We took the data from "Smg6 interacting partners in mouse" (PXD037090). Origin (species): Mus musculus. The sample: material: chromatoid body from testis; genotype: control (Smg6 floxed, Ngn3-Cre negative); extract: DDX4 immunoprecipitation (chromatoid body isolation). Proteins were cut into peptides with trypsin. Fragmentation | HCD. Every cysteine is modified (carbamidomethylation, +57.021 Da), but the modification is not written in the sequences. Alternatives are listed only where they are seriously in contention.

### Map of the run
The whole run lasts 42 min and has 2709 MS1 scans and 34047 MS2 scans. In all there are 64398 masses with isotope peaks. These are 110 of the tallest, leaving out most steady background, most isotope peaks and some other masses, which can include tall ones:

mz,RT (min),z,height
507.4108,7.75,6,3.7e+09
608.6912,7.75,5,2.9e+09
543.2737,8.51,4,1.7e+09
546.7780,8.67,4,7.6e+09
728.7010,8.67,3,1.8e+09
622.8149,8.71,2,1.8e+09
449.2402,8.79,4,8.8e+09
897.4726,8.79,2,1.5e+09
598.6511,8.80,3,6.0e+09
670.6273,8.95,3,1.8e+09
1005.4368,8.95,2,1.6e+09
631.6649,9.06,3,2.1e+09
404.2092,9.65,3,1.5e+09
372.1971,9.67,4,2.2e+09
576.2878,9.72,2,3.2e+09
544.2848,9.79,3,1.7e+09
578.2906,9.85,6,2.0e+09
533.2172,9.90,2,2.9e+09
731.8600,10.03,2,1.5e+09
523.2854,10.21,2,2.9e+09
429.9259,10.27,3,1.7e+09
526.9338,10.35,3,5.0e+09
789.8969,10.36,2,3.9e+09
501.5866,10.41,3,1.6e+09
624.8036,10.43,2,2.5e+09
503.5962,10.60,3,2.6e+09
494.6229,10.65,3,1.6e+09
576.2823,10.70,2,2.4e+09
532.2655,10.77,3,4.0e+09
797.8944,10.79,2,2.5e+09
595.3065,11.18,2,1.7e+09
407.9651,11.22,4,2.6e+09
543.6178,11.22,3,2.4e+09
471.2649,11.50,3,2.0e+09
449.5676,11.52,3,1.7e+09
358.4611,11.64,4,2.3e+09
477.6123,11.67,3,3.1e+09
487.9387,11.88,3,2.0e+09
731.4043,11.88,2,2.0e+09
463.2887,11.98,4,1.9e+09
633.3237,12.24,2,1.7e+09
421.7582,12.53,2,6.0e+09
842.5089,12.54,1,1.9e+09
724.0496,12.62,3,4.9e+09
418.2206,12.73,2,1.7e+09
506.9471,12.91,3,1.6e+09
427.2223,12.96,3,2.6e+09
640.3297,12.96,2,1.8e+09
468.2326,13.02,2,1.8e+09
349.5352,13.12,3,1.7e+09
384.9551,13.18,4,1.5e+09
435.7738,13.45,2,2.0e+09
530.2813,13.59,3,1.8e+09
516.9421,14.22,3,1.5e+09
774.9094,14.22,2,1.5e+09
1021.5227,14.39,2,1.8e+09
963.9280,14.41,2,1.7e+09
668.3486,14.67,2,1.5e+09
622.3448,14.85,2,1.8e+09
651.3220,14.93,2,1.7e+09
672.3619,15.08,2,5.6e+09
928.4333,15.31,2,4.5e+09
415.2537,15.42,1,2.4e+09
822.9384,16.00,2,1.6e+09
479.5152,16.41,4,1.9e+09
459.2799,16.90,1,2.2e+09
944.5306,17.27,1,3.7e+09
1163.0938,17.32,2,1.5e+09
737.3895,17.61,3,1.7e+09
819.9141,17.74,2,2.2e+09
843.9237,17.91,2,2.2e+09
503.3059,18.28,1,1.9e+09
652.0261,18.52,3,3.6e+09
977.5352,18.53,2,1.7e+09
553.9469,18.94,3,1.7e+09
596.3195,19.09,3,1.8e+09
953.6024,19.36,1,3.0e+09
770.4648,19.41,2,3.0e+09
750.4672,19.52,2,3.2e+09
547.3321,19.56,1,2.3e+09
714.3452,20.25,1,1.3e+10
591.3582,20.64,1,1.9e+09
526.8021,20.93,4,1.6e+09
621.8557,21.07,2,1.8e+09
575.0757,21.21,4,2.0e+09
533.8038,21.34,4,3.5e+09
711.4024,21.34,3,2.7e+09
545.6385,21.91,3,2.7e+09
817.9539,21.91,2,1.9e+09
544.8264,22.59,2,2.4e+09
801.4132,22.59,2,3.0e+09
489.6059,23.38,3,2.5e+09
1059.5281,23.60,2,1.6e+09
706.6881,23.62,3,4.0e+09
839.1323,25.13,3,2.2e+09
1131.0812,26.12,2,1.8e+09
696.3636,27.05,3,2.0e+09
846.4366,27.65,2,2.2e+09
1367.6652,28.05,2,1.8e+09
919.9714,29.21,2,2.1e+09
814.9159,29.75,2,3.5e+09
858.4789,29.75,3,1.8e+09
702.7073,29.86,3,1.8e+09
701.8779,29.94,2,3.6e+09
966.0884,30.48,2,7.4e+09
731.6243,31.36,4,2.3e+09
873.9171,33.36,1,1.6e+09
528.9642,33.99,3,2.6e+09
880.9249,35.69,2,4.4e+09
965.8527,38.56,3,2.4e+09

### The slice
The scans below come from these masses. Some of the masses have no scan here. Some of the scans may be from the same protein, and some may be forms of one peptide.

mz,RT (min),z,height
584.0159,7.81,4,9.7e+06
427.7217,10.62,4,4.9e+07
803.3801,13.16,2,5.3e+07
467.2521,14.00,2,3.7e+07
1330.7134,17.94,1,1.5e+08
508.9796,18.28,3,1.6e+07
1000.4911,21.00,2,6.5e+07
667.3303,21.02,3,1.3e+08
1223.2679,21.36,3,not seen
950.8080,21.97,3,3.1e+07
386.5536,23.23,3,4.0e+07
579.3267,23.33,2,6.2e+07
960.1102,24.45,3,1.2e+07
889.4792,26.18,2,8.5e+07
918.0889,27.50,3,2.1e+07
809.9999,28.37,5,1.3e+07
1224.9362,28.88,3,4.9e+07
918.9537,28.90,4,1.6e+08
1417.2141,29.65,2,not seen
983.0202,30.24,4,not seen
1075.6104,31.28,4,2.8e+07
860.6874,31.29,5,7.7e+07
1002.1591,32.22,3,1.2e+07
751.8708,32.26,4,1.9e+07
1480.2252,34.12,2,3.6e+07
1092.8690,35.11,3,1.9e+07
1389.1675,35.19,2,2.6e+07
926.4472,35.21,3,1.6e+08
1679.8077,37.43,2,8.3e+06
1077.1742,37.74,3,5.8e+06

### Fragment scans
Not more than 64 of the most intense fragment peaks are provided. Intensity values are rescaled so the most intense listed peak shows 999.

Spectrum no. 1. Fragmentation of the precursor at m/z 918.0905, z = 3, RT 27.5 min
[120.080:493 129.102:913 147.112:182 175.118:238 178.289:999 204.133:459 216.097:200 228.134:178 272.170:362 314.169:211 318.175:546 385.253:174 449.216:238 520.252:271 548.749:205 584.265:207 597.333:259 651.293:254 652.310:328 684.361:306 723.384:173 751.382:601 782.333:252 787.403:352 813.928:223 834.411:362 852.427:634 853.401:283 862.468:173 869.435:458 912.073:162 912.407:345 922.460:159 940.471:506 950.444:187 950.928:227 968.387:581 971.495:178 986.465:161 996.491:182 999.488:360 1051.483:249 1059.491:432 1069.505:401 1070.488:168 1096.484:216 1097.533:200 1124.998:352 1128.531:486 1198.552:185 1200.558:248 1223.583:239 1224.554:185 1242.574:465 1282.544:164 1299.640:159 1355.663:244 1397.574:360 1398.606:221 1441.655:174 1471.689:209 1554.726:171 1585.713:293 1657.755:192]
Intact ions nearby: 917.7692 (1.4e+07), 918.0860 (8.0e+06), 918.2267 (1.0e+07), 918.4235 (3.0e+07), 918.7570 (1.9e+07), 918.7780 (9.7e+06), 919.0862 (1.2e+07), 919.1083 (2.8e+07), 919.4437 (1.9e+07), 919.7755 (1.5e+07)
Explained peaks:
- y1, 147.112
- y2, 204.133
- y3, 318.175
- y4, 449.216
- y5, 520.252
- y6, 651.293
- y7, 782.333
- y9, 968.387
- y10, 1096.484
- y10^2, 548.749
- y11^2, 584.265
- y12, 1282.544
- y13, 1397.574
- y17^2, 950.928
- b6, 652.310
- b7, 751.382
- b8, 852.427
- b9, 999.488
- b10, 1128.531
- b11, 1242.574
- b12, 1355.663
- b14, 1585.713
- b17^2, 950.444
- b19^2, 1051.483
- y1-H2O, 129.102
- b8-H2O, 834.411
- b11-H2O, 1224.554
- a7, 723.384
- parent-H2O^3, 912.073
- parent-NH3^3, 912.407
- int(NI), 228.134
- imm(F), 120.080
Top hit: SRGFGFVTFENIDDAKDAMMAMNGK - 99%
From: Cold-inducible RNA-binding protein (Cirbp, P60824)

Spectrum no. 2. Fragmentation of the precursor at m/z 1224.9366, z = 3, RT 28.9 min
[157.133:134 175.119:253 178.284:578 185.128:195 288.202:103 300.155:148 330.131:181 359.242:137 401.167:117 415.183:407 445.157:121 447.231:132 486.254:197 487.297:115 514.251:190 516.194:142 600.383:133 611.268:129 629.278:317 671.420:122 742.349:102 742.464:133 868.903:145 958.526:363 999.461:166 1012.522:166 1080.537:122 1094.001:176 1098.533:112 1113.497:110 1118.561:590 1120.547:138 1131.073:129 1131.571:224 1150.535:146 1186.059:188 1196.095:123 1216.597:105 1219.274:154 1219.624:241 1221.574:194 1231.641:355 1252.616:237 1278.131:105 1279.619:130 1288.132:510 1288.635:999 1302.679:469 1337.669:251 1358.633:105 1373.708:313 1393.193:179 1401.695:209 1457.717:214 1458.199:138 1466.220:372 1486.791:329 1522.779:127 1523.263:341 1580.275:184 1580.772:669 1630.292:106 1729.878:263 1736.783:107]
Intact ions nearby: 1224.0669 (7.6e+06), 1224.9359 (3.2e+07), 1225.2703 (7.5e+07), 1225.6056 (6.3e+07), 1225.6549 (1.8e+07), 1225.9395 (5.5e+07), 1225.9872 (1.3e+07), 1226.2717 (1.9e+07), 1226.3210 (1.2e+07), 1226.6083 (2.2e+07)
Explained peaks:
- y1, 175.119
- y2, 288.202
- y3, 359.242
- y4, 487.297
- y5, 600.383
- y6, 671.420
- y7, 742.464
- y9, 958.526
- y10, 1118.561
- y11, 1231.641
- y12, 1302.679
- y13, 1373.708
- y14, 1486.791
- y17, 1729.878
- y21^2, 1080.537
- y22^2, 1131.073
- y24^2, 1252.616
- y25^2, 1288.132
- y26^2, 1337.669
- y27^2, 1401.695
- y28^2, 1466.220
- y29^2, 1522.779
- y30^2, 1580.275
- b2, 185.128
- b3, 300.155
- b4, 415.183
- b5, 514.251
- b6, 629.278
- b7, 742.349
- b9, 999.461
- b10, 1098.533
- b21^2, 1094.001
- b22^2, 1150.535
- b23^2, 1186.059
- b24^2, 1221.574
- b25^2, 1278.131
- y25-NH3^2, 1279.619
- y27-NH3^2, 1393.193
- y28-NH3^2, 1457.717
- b6-H2O, 611.268
- a2, 157.133
- a5, 486.254
- parent-NH3^3, 1219.274
- int(DDV), 330.131
- int(ADDV), 401.167
- int(DDVD), 445.157
- y22^2 iso1, 1131.571
- y25^2 iso1, 1288.635
- y30^2 iso1, 1580.772
Top hit: LADDVDLEQVANETHGHVGADLAALCSEAALQAIR - 99%
From: Transitional endoplasmic reticulum ATPase (Vcp, Q01853)

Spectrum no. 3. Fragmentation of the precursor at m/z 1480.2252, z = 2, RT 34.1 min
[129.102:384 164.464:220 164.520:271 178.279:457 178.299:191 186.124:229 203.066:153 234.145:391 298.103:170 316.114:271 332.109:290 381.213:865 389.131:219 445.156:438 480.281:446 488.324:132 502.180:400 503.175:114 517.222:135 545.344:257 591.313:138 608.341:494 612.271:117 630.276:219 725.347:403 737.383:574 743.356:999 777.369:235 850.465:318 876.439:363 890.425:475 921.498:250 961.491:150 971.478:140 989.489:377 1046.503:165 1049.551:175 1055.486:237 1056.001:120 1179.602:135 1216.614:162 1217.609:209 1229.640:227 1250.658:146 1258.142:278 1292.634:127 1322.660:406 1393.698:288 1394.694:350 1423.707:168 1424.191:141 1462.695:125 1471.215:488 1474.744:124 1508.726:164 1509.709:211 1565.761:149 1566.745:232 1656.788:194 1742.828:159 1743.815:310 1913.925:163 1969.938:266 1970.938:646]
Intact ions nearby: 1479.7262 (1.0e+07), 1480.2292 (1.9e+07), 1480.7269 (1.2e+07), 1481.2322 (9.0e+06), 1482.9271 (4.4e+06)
Explained peaks: nothing assigned
Top hit: unknown

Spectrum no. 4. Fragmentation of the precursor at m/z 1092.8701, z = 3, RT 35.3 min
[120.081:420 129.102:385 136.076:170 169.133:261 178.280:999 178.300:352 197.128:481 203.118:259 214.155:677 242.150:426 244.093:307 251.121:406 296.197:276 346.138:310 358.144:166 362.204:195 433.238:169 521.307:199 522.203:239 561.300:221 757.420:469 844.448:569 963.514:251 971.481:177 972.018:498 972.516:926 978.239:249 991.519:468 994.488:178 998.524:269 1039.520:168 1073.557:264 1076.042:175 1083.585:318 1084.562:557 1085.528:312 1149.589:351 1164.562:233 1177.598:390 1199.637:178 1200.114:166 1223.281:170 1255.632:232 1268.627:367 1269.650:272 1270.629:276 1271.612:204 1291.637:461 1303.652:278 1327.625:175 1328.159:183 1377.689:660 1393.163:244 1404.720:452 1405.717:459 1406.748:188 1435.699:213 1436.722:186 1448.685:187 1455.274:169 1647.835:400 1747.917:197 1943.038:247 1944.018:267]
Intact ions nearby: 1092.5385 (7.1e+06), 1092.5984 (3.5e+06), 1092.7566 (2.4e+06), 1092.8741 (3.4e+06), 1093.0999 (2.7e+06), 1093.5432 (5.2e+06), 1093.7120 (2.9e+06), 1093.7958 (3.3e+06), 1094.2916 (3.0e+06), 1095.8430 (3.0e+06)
Explained peaks: nothing assigned
Top hit: unassigned
Part of the spectrum fits: QIPVVGSVLNWFSPVQASQK [z=2] - b2 242.150, y3 362.204, y4 433.238, y5 561.300, y7 757.420, y8 844.448, y9 991.519, y10 1177.598, y11 1291.637, y12 1404.720, y18 1943.038

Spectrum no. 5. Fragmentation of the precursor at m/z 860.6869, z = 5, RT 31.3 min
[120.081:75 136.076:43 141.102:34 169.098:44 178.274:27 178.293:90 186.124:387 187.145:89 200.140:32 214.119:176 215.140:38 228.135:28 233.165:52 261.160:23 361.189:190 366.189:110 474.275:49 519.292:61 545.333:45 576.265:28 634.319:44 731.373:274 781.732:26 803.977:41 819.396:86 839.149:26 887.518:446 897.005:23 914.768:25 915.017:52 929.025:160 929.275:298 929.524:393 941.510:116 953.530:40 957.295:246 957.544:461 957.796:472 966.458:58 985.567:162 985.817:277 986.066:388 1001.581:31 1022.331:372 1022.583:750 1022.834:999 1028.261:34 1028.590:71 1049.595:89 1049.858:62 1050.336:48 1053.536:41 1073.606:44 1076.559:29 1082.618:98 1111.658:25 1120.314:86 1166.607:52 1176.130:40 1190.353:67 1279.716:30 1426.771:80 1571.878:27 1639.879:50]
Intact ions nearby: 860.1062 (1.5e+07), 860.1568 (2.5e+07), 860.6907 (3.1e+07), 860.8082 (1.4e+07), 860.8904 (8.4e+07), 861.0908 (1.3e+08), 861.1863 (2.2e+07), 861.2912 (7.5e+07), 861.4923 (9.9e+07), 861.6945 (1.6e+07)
Explained peaks:
- y4, 519.292
- y5, 634.319
- y6, 731.373
- y6^2, 366.189
- y8, 941.510
- y13, 1571.878
- y23^3, 887.518
- b2, 214.119
- b3, 361.189
- b4, 474.275
- b15, 1639.879
- b28^3, 1028.261
- b29^3, 1082.618
- b30^3, 1120.314
- b32^3, 1190.353
- a2, 186.124
- imm(F), 120.081
- imm(Y), 136.076
- b28^3 iso1, 1028.590
Top hit: NVFIIGATNRPDIIDPAILRPGRLDQLIYIPLPDEKSR - 90%
From: Transitional endoplasmic reticulum ATPase (Vcp, Q01853)

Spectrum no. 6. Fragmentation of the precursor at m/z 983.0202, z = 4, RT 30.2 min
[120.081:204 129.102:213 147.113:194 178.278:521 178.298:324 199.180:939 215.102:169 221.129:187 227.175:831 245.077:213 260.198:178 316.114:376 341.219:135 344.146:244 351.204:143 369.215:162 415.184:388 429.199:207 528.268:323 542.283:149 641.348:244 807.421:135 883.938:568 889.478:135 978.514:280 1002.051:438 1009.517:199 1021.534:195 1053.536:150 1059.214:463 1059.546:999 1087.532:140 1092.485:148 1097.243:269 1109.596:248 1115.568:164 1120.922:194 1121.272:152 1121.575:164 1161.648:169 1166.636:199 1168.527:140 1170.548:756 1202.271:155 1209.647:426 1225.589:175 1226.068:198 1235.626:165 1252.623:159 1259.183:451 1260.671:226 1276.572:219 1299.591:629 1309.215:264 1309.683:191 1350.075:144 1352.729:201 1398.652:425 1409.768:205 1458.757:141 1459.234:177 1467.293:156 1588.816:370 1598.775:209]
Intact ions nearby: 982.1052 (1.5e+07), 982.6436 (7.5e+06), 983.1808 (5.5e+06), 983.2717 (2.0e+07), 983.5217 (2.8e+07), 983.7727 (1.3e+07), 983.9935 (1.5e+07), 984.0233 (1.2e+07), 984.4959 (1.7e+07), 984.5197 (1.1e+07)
Explained peaks:
- y1, 147.113
- y2, 260.198
- y15^2, 889.478
- y17^2, 1002.051
- y19^2, 1109.596
- y21^2, 1209.647
- y22^2, 1259.183
- y28^3, 1059.214
- b2, 227.175
- b6, 641.348
- b15, 1598.775
- y1-H2O, 129.102
- a2, 199.180
- parent-H2O^4, 978.514
- int(DEA), 316.114
- int(VDE), 344.146
- int(VDEA), 415.184
- int(DEAI), 429.199
- imm(F), 120.081
- y28^3 iso1, 1059.546
Top hit: LIVDEAINEDNSVVSLSQPKMDELQLFRGDTVLLK - 90%
From: Transitional endoplasmic reticulum ATPase (Vcp, Q01853)
Likely interfering peptide: SLPASLVEPDFVMTDFAK [z=2] - b4 369.215, b10 1009.517, y10 1170.548, y11 1299.591, y12 1398.652

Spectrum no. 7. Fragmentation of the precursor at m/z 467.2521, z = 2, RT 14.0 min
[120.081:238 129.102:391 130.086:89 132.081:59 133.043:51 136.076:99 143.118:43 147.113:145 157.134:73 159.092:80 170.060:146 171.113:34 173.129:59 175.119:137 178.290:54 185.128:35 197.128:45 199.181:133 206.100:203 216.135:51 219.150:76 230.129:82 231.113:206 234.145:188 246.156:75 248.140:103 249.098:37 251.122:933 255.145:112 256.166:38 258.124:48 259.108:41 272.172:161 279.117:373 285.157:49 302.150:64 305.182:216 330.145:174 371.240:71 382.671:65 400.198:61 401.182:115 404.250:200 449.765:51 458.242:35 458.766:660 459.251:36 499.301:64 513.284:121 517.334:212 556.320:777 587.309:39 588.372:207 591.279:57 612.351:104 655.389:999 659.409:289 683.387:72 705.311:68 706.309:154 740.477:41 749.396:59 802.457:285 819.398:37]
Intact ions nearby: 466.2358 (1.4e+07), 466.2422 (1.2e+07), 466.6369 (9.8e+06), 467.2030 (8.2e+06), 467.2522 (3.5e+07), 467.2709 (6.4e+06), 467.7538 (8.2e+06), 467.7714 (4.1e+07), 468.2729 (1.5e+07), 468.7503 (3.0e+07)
Explained peaks:
- y1, 175.119
- y2, 272.172
- y3, 371.240
- y4, 499.301
- y5, 556.320
- y6, 655.389
- y7, 802.457
- b2, 279.117
- y2-NH3, 255.145
- a2, 251.122
- int(VP), 197.128
- int(VGQ), 285.157
- imm(F), 120.081
Top hit: MFVGQVPR - 99%
From: CUGBP Elav-like family member 1 (Celf1, P28659)

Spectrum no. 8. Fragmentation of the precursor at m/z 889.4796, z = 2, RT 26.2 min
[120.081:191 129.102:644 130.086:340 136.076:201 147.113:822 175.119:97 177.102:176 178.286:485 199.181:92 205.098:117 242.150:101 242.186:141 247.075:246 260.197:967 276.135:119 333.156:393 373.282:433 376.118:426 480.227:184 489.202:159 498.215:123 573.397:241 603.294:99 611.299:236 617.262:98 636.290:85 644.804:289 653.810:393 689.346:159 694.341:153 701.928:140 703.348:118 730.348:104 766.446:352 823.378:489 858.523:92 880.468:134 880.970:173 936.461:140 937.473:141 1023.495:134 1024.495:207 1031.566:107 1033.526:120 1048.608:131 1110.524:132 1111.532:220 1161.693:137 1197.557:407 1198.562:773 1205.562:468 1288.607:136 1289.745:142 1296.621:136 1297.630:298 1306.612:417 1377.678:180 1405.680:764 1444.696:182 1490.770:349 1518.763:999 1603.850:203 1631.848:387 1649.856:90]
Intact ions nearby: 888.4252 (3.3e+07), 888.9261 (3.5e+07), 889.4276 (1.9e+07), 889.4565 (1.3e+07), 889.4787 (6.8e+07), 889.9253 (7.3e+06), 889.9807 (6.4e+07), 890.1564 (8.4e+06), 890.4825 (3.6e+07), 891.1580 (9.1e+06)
Explained peaks:
- y1, 147.113
- y2, 260.197
- y3, 373.282
- y5, 573.397
- y9, 1048.608
- y10, 1161.693
- y12^2, 701.928
- y13^2, 766.446
- b2, 247.075
- b3, 376.118
- b4, 489.202
- b5, 617.262
- b6, 730.348
- b10, 1205.562
- b11, 1306.612
- b11^2, 653.810
- b12, 1405.680
- b12^2, 703.348
- b13, 1518.763
- b14, 1631.848
- y1-H2O, 129.102
- y1-NH3, 130.086
- y2-H2O, 242.186
- b11-H2O, 1288.607
- b11-H2O^2, 644.804
- b12-H2O^2, 694.341
- a12, 1377.678
- a13, 1490.770
- a14, 1603.850
- parent-H2O^2, 880.468
- parent-NH3^2, 880.970
- int(LQ), 242.150
- imm(F), 120.081
Top hit: MDELQLFRGDTVLLK - 99%
From: Transitional endoplasmic reticulum ATPase (Vcp, Q01853)
Likely interfering peptide: GFQFVSSSLPDICYR [z=2] - y1 175.119, b2 205.098, b3 333.156, b4 480.227, y3 498.215, y4 611.299, y6 823.378, y7 936.461, y8 1023.495, y9 1110.524, y10 1197.557, y11 1296.621

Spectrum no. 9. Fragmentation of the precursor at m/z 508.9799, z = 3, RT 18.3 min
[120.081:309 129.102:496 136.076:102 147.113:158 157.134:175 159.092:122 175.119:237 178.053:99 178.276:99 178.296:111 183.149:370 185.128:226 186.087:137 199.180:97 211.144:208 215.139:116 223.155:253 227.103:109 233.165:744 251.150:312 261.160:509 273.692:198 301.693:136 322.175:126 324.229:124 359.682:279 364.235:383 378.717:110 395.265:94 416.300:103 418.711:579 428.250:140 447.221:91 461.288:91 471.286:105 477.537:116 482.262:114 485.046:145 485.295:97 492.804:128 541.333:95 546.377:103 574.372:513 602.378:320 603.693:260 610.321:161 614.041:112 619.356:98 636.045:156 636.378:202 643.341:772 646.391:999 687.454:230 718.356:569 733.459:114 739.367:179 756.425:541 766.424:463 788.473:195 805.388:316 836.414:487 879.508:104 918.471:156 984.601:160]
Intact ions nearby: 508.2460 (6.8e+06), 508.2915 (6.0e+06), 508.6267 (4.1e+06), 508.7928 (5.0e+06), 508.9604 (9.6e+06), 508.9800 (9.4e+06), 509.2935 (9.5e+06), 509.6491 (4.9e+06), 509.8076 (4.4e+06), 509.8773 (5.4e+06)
Explained peaks:
- y1, 175.119
- y3, 416.300
- y4, 602.378
- y4^2, 301.693
- y6, 788.473
- y8, 984.601
- y8^2, 492.804
- y12^3, 471.286
- b4, 428.250
- b5, 541.333
- imm(W), 159.092
Top hit: IGEKIPVSVWIKR - 90%
From: PAS domain-containing serine/threonine-protein kinase (Pask, Q8CEE6)

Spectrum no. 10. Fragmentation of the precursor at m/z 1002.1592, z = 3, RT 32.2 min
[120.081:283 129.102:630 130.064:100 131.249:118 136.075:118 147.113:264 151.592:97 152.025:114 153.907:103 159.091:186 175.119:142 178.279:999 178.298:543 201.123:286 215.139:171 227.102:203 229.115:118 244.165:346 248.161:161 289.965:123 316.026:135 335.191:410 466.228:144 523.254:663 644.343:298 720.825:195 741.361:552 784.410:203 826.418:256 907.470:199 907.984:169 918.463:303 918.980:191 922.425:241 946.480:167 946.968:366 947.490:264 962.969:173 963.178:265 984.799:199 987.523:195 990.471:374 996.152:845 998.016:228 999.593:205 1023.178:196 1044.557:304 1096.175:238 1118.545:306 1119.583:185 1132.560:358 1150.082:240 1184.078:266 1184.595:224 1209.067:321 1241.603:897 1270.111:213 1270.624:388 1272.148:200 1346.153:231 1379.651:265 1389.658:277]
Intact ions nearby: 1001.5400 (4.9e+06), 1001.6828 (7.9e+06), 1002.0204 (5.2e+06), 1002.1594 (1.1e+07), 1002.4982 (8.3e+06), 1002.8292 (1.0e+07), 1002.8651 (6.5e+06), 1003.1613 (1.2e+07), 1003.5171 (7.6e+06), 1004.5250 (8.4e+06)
Explained peaks:
- y1, 147.113
- y2, 248.161
- y3, 335.191
- y4, 466.228
- y5, 523.254
- y16^2, 918.463
- y22^2, 1132.560
- b8, 741.361
- b18^2, 826.418
- b24^2, 1184.078
- b25^2, 1241.603
- b26^2, 1270.111
- y1-H2O, 129.102
- parent-H2O^3, 996.152
- b26^2 iso1, 1270.624
Top hit: ARGGNIGDGGGAADRVINQILTEMDGMSTK - 90%
From: Transitional endoplasmic reticulum ATPase (Vcp, Q01853)

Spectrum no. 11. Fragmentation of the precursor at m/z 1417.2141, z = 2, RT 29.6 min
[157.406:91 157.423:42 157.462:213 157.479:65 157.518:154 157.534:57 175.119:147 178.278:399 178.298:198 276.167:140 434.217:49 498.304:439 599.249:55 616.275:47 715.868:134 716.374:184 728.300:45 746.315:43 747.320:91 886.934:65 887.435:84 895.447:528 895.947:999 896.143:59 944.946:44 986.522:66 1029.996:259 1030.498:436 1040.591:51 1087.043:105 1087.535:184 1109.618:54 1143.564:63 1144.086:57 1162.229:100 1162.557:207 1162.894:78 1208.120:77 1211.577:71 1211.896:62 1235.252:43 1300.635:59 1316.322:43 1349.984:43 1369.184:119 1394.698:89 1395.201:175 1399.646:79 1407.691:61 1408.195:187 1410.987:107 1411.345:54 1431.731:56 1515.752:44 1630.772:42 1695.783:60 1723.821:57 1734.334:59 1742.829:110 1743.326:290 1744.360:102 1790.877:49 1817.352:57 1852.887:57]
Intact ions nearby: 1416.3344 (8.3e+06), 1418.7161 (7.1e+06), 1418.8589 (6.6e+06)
Explained peaks:
- y1, 175.119
- y3, 434.217
- y14, 1723.821
- b4, 498.304
- b9, 1109.618
- parent-H2O^2, 1407.691
- parent-NH3^2, 1408.195
Top hit: LIRDPWVTQPVNLASYTWEEVCR isolated at M+1 - 60%
From: PAS domain-containing serine/threonine-protein kinase (Pask, Q8CEE6), if the peptide is right

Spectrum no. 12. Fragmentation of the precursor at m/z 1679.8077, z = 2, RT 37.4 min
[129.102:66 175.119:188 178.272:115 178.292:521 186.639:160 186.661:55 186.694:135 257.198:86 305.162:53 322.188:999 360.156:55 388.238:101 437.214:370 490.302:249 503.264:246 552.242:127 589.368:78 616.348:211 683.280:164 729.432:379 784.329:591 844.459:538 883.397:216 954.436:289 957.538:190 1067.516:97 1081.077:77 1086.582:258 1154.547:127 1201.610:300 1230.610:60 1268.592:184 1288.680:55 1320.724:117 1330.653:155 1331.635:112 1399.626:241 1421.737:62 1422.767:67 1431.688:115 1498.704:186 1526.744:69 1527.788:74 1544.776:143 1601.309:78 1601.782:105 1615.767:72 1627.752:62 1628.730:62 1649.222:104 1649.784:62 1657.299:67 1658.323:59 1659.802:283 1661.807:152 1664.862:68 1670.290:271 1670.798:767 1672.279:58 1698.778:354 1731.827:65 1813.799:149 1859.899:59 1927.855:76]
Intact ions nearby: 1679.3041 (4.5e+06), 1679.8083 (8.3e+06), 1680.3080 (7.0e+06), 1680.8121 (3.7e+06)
Explained peaks:
- y1, 175.119
- y2, 322.188
- y3, 437.214
- y4, 552.242
- y5, 683.280
- y6, 784.329
- y7, 883.397
- y8, 954.436
- y9, 1067.516
- y10, 1154.547
- y11, 1268.592
- y12, 1399.626
- y13, 1498.704
- y14, 1627.752
- y15, 1698.778
- y16, 1813.799
- b2, 257.198
- b3, 388.238
- b4, 503.264
- b5, 616.348
- b6, 729.432
- b7, 844.459
- b8, 957.538
- b9, 1086.582
- b10, 1201.610
- b11, 1330.653
- b12, 1431.688
- b13, 1544.776
- b14, 1659.802
- b16, 1859.899
- y2-NH3, 305.162
- parent-H2O^2, 1670.290
- parent-NH3^2, 1670.798
- int(MDL), 360.156
Top hit: KKMDLIDLEDETIDAEVMNSLAVTMDDFR isolated at M+1 - 99%
From: Transitional endoplasmic reticulum ATPase (Vcp, Q01853)

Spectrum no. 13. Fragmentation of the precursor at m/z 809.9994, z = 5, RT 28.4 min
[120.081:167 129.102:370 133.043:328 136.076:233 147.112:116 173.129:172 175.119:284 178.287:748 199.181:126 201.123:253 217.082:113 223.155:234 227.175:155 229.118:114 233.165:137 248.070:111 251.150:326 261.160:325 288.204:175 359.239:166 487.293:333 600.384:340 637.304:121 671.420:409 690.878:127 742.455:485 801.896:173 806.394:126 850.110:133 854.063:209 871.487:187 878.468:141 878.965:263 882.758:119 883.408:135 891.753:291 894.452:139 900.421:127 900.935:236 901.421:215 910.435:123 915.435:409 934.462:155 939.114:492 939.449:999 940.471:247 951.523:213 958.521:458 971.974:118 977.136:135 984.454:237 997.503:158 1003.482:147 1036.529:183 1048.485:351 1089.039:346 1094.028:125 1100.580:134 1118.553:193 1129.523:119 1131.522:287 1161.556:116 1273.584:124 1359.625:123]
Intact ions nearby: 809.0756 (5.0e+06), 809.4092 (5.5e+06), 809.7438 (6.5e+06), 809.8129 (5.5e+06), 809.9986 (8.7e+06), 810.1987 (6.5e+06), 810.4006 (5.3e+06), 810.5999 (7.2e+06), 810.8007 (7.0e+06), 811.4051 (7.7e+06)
Compared with scan 2, this peptide measures about 373.17 Da heavier. Shared peaks include scan 2's y2, y3, y4, y5, y6, y7, y9 and y10.
Explained peaks:
- y1, 175.119
- y2, 288.204
- y3, 359.239
- y4, 487.293
- y5, 600.384
- y6, 671.420
- y7, 742.455
- y8, 871.487
- y9, 958.521
- y10, 1118.553
- b24^3, 854.063
- b25^3, 891.753
- b26^3, 915.435
- b27^3, 939.114
- b9-H2O, 984.454
- b18-H2O^2, 1003.482
- parent-H2O^5, 806.394
- imm(C(cam)), 133.043
- b27^3 iso1, 939.449
Top hit: NMKLADDVDLEQVANETHGHVGADLAALCSEAALQAIR - 90%
From: Transitional endoplasmic reticulum ATPase (Vcp, Q01853)

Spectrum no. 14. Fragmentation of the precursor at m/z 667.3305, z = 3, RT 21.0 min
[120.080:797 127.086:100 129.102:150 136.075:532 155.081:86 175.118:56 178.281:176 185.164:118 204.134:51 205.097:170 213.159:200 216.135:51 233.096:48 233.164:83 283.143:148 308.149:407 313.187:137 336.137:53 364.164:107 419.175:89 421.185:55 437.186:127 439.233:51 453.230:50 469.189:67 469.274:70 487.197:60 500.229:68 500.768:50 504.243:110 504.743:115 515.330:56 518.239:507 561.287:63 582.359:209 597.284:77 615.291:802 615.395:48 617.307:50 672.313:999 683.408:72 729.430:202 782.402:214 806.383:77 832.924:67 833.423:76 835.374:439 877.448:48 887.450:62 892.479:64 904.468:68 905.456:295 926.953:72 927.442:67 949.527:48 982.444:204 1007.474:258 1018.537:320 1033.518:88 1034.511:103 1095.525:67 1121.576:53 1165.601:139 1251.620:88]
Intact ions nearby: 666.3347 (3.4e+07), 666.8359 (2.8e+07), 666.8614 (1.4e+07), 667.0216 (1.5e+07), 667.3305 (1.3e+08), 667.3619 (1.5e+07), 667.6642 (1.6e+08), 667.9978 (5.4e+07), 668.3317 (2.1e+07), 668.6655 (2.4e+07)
Explained peaks:
- y2, 204.134
- y3, 364.164
- y4, 421.185
- y5, 518.239
- y6, 615.291
- y6^2, 308.149
- y7, 672.313
- y8, 835.374
- y9, 982.444
- y10, 1095.525
- y12, 1251.620
- y15^2, 782.402
- y16^2, 832.924
- y18^2, 926.953
- b2, 205.097
- b3, 336.137
- b4, 437.186
- b8, 806.383
- b9, 905.456
- b9^2, 453.230
- b10, 1018.537
- b11, 1165.601
- b18^2, 927.442
- y1-H2O, 129.102
- b4-H2O, 419.175
- b9-H2O, 887.450
- b10-H2O^2, 500.768
- int(GP-CO), 127.086
- int(GP), 155.081
- int(VL-CO), 185.164
- int(VL), 213.159
- int(SK), 216.135
- int(MT), 233.096
- int(PSK), 313.187
- int(PPGCG), 469.189
- int(PSKGV), 469.274
- int(PSKGVL), 582.359
- imm(F), 120.080
- imm(Y), 136.075
- y16^2 iso1, 833.423
Top hit: FGMTPSKGVLFYGPPGCGK - 99%
From: Transitional endoplasmic reticulum ATPase (Vcp, Q01853)

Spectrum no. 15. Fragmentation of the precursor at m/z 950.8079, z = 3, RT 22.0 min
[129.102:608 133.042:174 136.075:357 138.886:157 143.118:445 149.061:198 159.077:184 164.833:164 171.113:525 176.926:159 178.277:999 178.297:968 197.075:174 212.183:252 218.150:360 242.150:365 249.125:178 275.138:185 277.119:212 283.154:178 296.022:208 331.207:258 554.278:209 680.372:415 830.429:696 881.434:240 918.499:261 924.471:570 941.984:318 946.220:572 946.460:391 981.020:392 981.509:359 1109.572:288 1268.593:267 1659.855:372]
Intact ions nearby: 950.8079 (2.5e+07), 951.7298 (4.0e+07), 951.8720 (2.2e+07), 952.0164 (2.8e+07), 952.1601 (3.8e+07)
Explained peaks:
- y2, 218.150
- y6, 680.372
- y15, 1659.855
- y15^2, 830.429
- y17^2, 924.471
- y18^2, 981.020
- y21^2, 1109.572
- b2, 171.113
- b3, 242.150
- y1-H2O, 129.102
- a2, 143.118
- imm(C(cam)), 133.042
Top hit: GLASGCSGSLLSTPVCNPNKAVFTVDAK - 90%
From: PAS domain-containing serine/threonine-protein kinase (Pask, Q8CEE6)

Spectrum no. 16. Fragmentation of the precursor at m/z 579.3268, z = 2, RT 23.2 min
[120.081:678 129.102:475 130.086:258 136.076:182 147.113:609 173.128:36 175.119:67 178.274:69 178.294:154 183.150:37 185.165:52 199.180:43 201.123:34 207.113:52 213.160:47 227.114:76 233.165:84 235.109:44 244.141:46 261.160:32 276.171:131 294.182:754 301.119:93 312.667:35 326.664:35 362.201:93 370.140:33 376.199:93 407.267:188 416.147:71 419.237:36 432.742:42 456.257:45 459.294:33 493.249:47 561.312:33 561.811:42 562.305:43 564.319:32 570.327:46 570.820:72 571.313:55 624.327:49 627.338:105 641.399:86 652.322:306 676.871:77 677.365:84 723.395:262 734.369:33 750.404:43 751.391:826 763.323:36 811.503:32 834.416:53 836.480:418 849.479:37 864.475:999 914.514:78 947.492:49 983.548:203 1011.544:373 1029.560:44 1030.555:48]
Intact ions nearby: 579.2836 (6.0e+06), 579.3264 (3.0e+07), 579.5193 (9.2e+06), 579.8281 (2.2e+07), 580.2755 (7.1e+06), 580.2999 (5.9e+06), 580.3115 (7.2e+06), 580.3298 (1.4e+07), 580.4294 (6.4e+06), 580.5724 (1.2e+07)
Explained peaks:
- y1, 147.113
- y2, 294.182
- y3, 407.267
- y8, 914.514
- b2, 244.141
- b6, 652.322
- b6^2, 326.664
- b7, 751.391
- b7^2, 376.199
- b8, 864.475
- b8^2, 432.742
- b9, 1011.544
- y1-H2O, 129.102
- y1-NH3, 130.086
- y2-H2O, 276.171
- b2-NH3, 227.114
- b7-NH3, 734.369
- a6, 624.327
- a7, 723.395
- a8, 836.480
- a9, 983.548
- parent-H2O^2, 570.327
- parent-NH3^2, 570.820
- int(VL-CO), 185.165
- int(VL), 213.160
- int(LF-CO), 233.165
- int(LF), 261.160
- imm(F), 120.081
Top hit: SRGFGFVLFK - 99%
From: Heterogeneous nuclear ribonucleoprotein D0 (Hnrnpd, Q60668) (or a close relative)

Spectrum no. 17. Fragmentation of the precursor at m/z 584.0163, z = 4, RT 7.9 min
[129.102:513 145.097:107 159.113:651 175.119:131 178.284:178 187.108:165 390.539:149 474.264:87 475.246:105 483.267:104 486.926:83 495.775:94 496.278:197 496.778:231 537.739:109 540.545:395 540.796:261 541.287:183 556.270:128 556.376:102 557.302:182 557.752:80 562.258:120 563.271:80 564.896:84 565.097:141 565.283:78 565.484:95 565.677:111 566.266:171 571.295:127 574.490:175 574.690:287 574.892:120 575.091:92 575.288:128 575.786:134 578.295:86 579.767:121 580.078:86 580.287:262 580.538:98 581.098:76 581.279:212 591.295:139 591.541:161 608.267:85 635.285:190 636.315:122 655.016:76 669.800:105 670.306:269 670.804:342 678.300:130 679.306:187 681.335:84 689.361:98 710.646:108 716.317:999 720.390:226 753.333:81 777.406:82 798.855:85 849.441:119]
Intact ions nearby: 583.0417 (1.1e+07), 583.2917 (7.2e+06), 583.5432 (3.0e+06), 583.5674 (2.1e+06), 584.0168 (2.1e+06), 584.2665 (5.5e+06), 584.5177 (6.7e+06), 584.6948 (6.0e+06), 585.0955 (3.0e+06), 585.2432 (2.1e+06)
Explained peaks:
- y5, 608.267
- y6, 679.306
- y9^2, 475.246
- y18^3, 678.300
- y19^3, 716.317
- y20^4, 562.258
- b2, 187.108
- b11^2, 635.285
- y1-H2O, 129.102
- a2, 159.113
- parent-NH3^4, 579.767
Top hit: SVNETHSDRENDAAKASDCVK - 90%
From: Centriolar coiled-coil protein of 110 kDa (Ccp110, Q7TSH4)

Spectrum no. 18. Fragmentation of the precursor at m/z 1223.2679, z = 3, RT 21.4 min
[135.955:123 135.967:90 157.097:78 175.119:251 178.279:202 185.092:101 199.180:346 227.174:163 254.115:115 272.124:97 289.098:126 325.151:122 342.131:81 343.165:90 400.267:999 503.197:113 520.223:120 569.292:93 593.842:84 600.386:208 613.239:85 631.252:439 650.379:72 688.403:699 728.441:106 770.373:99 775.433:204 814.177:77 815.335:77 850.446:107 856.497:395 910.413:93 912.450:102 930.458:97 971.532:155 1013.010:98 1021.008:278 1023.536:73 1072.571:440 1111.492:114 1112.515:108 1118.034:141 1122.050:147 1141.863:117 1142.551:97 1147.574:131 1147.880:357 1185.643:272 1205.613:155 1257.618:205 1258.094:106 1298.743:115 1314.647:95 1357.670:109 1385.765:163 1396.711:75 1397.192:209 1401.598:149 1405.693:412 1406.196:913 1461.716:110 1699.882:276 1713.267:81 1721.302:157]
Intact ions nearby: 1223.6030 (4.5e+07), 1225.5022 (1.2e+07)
Explained peaks:
- y1, 175.119
- y3, 400.267
- y5, 600.386
- y6, 728.441
- y7, 856.497
- y8, 971.532
- y9, 1072.571
- y10, 1185.643
- y11, 1298.743
- y12, 1385.765
- y15, 1699.882
- y15^2, 850.446
- y18^2, 1021.008
- y20^2, 1122.050
- y23^2, 1257.618
- y25^2, 1357.670
- y26^2, 1406.196
- y32^2, 1721.302
- y32^3, 1147.880
- b2, 227.174
- y26-H2O^2, 1397.192
- y27-NH3^2, 1461.716
- a2, 199.180
- int(GV), 157.097
- int(PS), 185.092
- int(PSS-H2O), 254.115
- int(PSS), 272.124
- int(CQ), 289.098
- int(N(+0.98)PE), 342.131
- int(PSLGVD), 569.292
- int(PSSACQ), 631.252
Top hit: ILPSSACQPSLGVDSN(+0.98)PEDGEQSLLTDQQSIPKR - 90%
From: PAS domain-containing serine/threonine-protein kinase (Pask, Q8CEE6)

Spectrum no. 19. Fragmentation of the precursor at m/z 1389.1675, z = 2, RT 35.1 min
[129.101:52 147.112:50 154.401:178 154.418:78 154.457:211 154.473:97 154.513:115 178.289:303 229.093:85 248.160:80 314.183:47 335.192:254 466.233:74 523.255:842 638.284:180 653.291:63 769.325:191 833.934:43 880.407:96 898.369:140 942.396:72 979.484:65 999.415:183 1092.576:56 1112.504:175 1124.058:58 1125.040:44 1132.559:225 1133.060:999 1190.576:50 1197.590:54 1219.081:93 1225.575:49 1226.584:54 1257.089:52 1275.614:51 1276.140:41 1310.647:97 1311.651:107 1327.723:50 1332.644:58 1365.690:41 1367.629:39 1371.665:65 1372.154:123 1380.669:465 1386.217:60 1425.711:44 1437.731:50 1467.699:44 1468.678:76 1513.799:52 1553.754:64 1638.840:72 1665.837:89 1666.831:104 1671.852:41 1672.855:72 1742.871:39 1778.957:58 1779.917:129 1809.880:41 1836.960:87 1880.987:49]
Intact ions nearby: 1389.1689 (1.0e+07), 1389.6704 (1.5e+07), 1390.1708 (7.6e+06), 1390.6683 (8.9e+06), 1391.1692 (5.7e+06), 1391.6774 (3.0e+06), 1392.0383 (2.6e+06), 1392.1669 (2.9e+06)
Compared with scan 10, the neutral mass is about 227.14 Da lighter. The peaks in common include that scan's y1, y2, y3, y4, y5 and y22^2.
Explained peaks:
- y1, 147.112
- y2, 248.160
- y3, 335.192
- y4, 466.233
- y5, 523.255
- y6, 638.284
- y7, 769.325
- y8, 898.369
- y9, 999.415
- y10, 1112.504
- y11, 1225.575
- y13, 1467.699
- y22^2, 1132.559
- b3, 229.093
- b12, 942.396
- b15, 1310.647
- b18, 1665.837
- y1-H2O, 129.101
- y22-NH3^2, 1124.058
- b26-NH3^2, 1257.089
- parent-NH3^2, 1380.669
- y11 iso1, 1226.584
- b15 iso1, 1311.651
- b18 iso1, 1666.831
Top hit: GGNIGDGGGAADRVINQILTEMDGMSTK - 99%
From: Transitional endoplasmic reticulum ATPase (Vcp, Q01853)

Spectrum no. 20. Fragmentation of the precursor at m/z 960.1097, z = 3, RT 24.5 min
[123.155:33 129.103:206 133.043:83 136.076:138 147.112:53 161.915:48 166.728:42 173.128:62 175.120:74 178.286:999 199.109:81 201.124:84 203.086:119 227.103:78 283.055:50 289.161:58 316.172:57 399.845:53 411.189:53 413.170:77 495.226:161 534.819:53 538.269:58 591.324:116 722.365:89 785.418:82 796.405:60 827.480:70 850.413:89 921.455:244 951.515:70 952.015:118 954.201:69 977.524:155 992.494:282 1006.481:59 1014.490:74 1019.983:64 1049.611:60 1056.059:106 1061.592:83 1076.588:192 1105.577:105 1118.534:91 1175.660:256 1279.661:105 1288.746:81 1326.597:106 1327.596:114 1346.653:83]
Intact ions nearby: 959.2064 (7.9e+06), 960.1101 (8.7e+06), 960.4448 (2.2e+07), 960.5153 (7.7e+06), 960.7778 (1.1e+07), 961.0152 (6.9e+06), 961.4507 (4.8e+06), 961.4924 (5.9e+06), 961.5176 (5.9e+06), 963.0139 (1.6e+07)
Explained peaks:
- y1, 147.112
- y4, 495.226
- y6, 722.365
- y7, 850.413
- y8, 921.455
- y9, 992.494
- y10, 1105.577
- y12, 1279.661
- b2, 203.086
- b3, 316.172
- b11, 1326.597
- y1-H2O, 129.103
- imm(C(cam)), 133.043
- imm(Y), 136.076
- b11 iso1, 1327.596
Top hit: MALSEDRWSSYCLSSLAAQNICTSK - 90%
From: PAS domain-containing serine/threonine-protein kinase (Pask, Q8CEE6)

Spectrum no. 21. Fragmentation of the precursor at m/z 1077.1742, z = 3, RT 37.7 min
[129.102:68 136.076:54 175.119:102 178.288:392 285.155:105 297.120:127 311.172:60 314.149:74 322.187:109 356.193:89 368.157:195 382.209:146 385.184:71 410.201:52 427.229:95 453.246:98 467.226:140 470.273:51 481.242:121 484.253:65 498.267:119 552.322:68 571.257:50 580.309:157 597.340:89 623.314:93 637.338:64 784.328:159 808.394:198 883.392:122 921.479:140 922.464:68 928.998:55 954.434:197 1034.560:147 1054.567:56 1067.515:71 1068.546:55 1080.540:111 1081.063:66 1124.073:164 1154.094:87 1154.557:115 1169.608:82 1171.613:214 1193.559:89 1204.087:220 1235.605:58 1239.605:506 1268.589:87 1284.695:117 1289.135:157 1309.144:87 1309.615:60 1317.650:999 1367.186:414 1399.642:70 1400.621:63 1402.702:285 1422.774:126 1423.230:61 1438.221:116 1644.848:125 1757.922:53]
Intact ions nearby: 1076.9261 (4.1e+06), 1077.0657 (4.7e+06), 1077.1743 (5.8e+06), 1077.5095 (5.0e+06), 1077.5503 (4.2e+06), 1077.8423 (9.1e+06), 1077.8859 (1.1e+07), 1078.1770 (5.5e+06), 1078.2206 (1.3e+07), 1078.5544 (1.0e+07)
Explained peaks:
- y1, 175.119
- y2, 322.187
- y6, 784.328
- y7, 883.392
- y8, 954.434
- y9, 1067.515
- y10, 1154.557
- y11, 1268.589
- y12, 1399.642
Top hit: KMDLIDLEDETIDAEVMNSLAVTMDDFR - 90%
From: Transitional endoplasmic reticulum ATPase (Vcp, Q01853)

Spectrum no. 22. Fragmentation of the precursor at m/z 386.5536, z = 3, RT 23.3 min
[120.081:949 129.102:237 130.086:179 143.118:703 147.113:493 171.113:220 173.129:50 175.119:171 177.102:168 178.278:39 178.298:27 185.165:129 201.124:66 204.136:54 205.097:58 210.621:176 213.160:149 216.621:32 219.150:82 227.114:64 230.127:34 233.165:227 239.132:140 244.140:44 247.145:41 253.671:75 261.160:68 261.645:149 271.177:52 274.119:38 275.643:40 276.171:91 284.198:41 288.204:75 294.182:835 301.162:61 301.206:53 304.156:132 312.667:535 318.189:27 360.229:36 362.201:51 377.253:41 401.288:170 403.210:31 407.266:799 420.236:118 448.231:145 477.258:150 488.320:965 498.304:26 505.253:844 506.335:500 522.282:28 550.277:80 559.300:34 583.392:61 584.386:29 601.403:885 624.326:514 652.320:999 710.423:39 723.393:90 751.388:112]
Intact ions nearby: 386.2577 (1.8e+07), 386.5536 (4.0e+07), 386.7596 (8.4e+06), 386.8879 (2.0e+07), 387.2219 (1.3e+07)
The same neutral mass as scan 16, in a different charge state and at about the same time. Recurring here: that scan's b2, b6, b7, y1, y2 and y3.
Explained peaks:
- y1, 147.113
- y2, 294.182
- y3, 407.266
- y3^2, 204.136
- y4, 506.335
- y4^2, 253.671
- y6, 710.423
- b2, 244.140
- b3, 301.162
- b4, 448.231
- b5, 505.253
- b6, 652.320
- b7, 751.388
- y1-H2O, 129.102
- y1-NH3, 130.086
- y2-H2O, 276.171
- y4-H2O, 488.320
- b2-NH3, 227.114
- a4, 420.236
- a5, 477.258
- a6, 624.326
- a7, 723.393
- int(GF-CO), 177.102
- int(VL-CO), 185.165
- int(GF), 205.097
- int(VL), 213.160
- int(FV-CO), 219.150
- int(LF-CO), 233.165
- int(FV), 247.145
- int(LF), 261.160
- int(FVL), 360.229
- imm(F), 120.081
Top hit: SRGFGFVLFK - 99%
From: Heterogeneous nuclear ribonucleoprotein D0 (Hnrnpd, Q60668) (or a close relative)

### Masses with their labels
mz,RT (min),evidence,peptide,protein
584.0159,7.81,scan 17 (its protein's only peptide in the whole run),SVNETHSDRENDAAKASDCVK,Ccp110 (rests on one peptide)
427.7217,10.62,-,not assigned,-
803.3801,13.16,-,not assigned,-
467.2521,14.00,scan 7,MFVGQVPR,Celf1
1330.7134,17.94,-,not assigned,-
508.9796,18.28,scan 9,IGEKIPVSVWIKR,Pask
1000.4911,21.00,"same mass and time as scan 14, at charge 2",FGMTPSKGVLFYGPPGCGK,Vcp
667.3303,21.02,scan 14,FGMTPSKGVLFYGPPGCGK,Vcp
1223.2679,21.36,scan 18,ILPSSACQPSLGVDSN(+0.98)PEDGEQSLLTDQQSIPKR,Pask
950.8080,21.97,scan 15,GLASGCSGSLLSTPVCNPNKAVFTVDAK,Pask
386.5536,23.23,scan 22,SRGFGFVLFK,Hnrnpd (or a close relative)
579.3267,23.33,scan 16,SRGFGFVLFK,Hnrnpd (or a close relative)
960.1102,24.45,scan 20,MALSEDRWSSYCLSSLAAQNICTSK,Pask
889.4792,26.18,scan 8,MDELQLFRGDTVLLK,Vcp
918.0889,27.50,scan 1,SRGFGFVTFENIDDAKDAMMAMNGK,Cirbp
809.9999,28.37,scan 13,NMKLADDVDLEQVANETHGHVGADLAALCSEAALQAIR,Vcp
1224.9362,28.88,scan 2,LADDVDLEQVANETHGHVGADLAALCSEAALQAIR,Vcp
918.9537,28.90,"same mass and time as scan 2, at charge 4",LADDVDLEQVANETHGHVGADLAALCSEAALQAIR,Vcp
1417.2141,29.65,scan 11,LIRDPWVTQPVNLASYTWEEVCR isolated at M+1 (uncertain),"Pask, if the peptide is right"
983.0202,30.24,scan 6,LIVDEAINEDNSVVSLSQPKMDELQLFRGDTVLLK,Vcp
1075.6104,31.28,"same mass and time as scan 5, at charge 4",NVFIIGATNRPDIIDPAILRPGRLDQLIYIPLPDEKSR,Vcp
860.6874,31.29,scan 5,NVFIIGATNRPDIIDPAILRPGRLDQLIYIPLPDEKSR,Vcp
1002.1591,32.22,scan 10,ARGGNIGDGGGAADRVINQILTEMDGMSTK,Vcp
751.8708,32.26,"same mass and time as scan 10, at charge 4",ARGGNIGDGGGAADRVINQILTEMDGMSTK,Vcp
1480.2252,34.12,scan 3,not assigned,-
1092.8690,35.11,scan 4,not assigned,-
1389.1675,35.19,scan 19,GGNIGDGGGAADRVINQILTEMDGMSTK,Vcp
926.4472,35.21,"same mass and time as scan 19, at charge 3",GGNIGDGGGAADRVINQILTEMDGMSTK,Vcp
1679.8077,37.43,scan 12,KKMDLIDLEDETIDAEVMNSLAVTMDDFR isolated at M+1,Vcp
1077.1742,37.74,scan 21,KMDLIDLEDETIDAEVMNSLAVTMDDFR,Vcp

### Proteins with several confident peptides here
- Scans 2, 5, 6, 8, 10, 12, 13, 14, 19 and 21: 10 peptides of Transitional endoplasmic reticulum ATPase (Vcp, Q01853). These scans cover residues 26-60, 387-453, 506-524, 585-614 and 616-653 of its 806 residues.
- Scans 9, 15, 18 and 20: 4 peptides of PAS domain-containing serine/threonine-protein kinase (Pask, Q8CEE6). These scans cover residues 59-83, 111-138, 205-217 and 474-507 of its 1383 residues. Scan 11 may belong here too.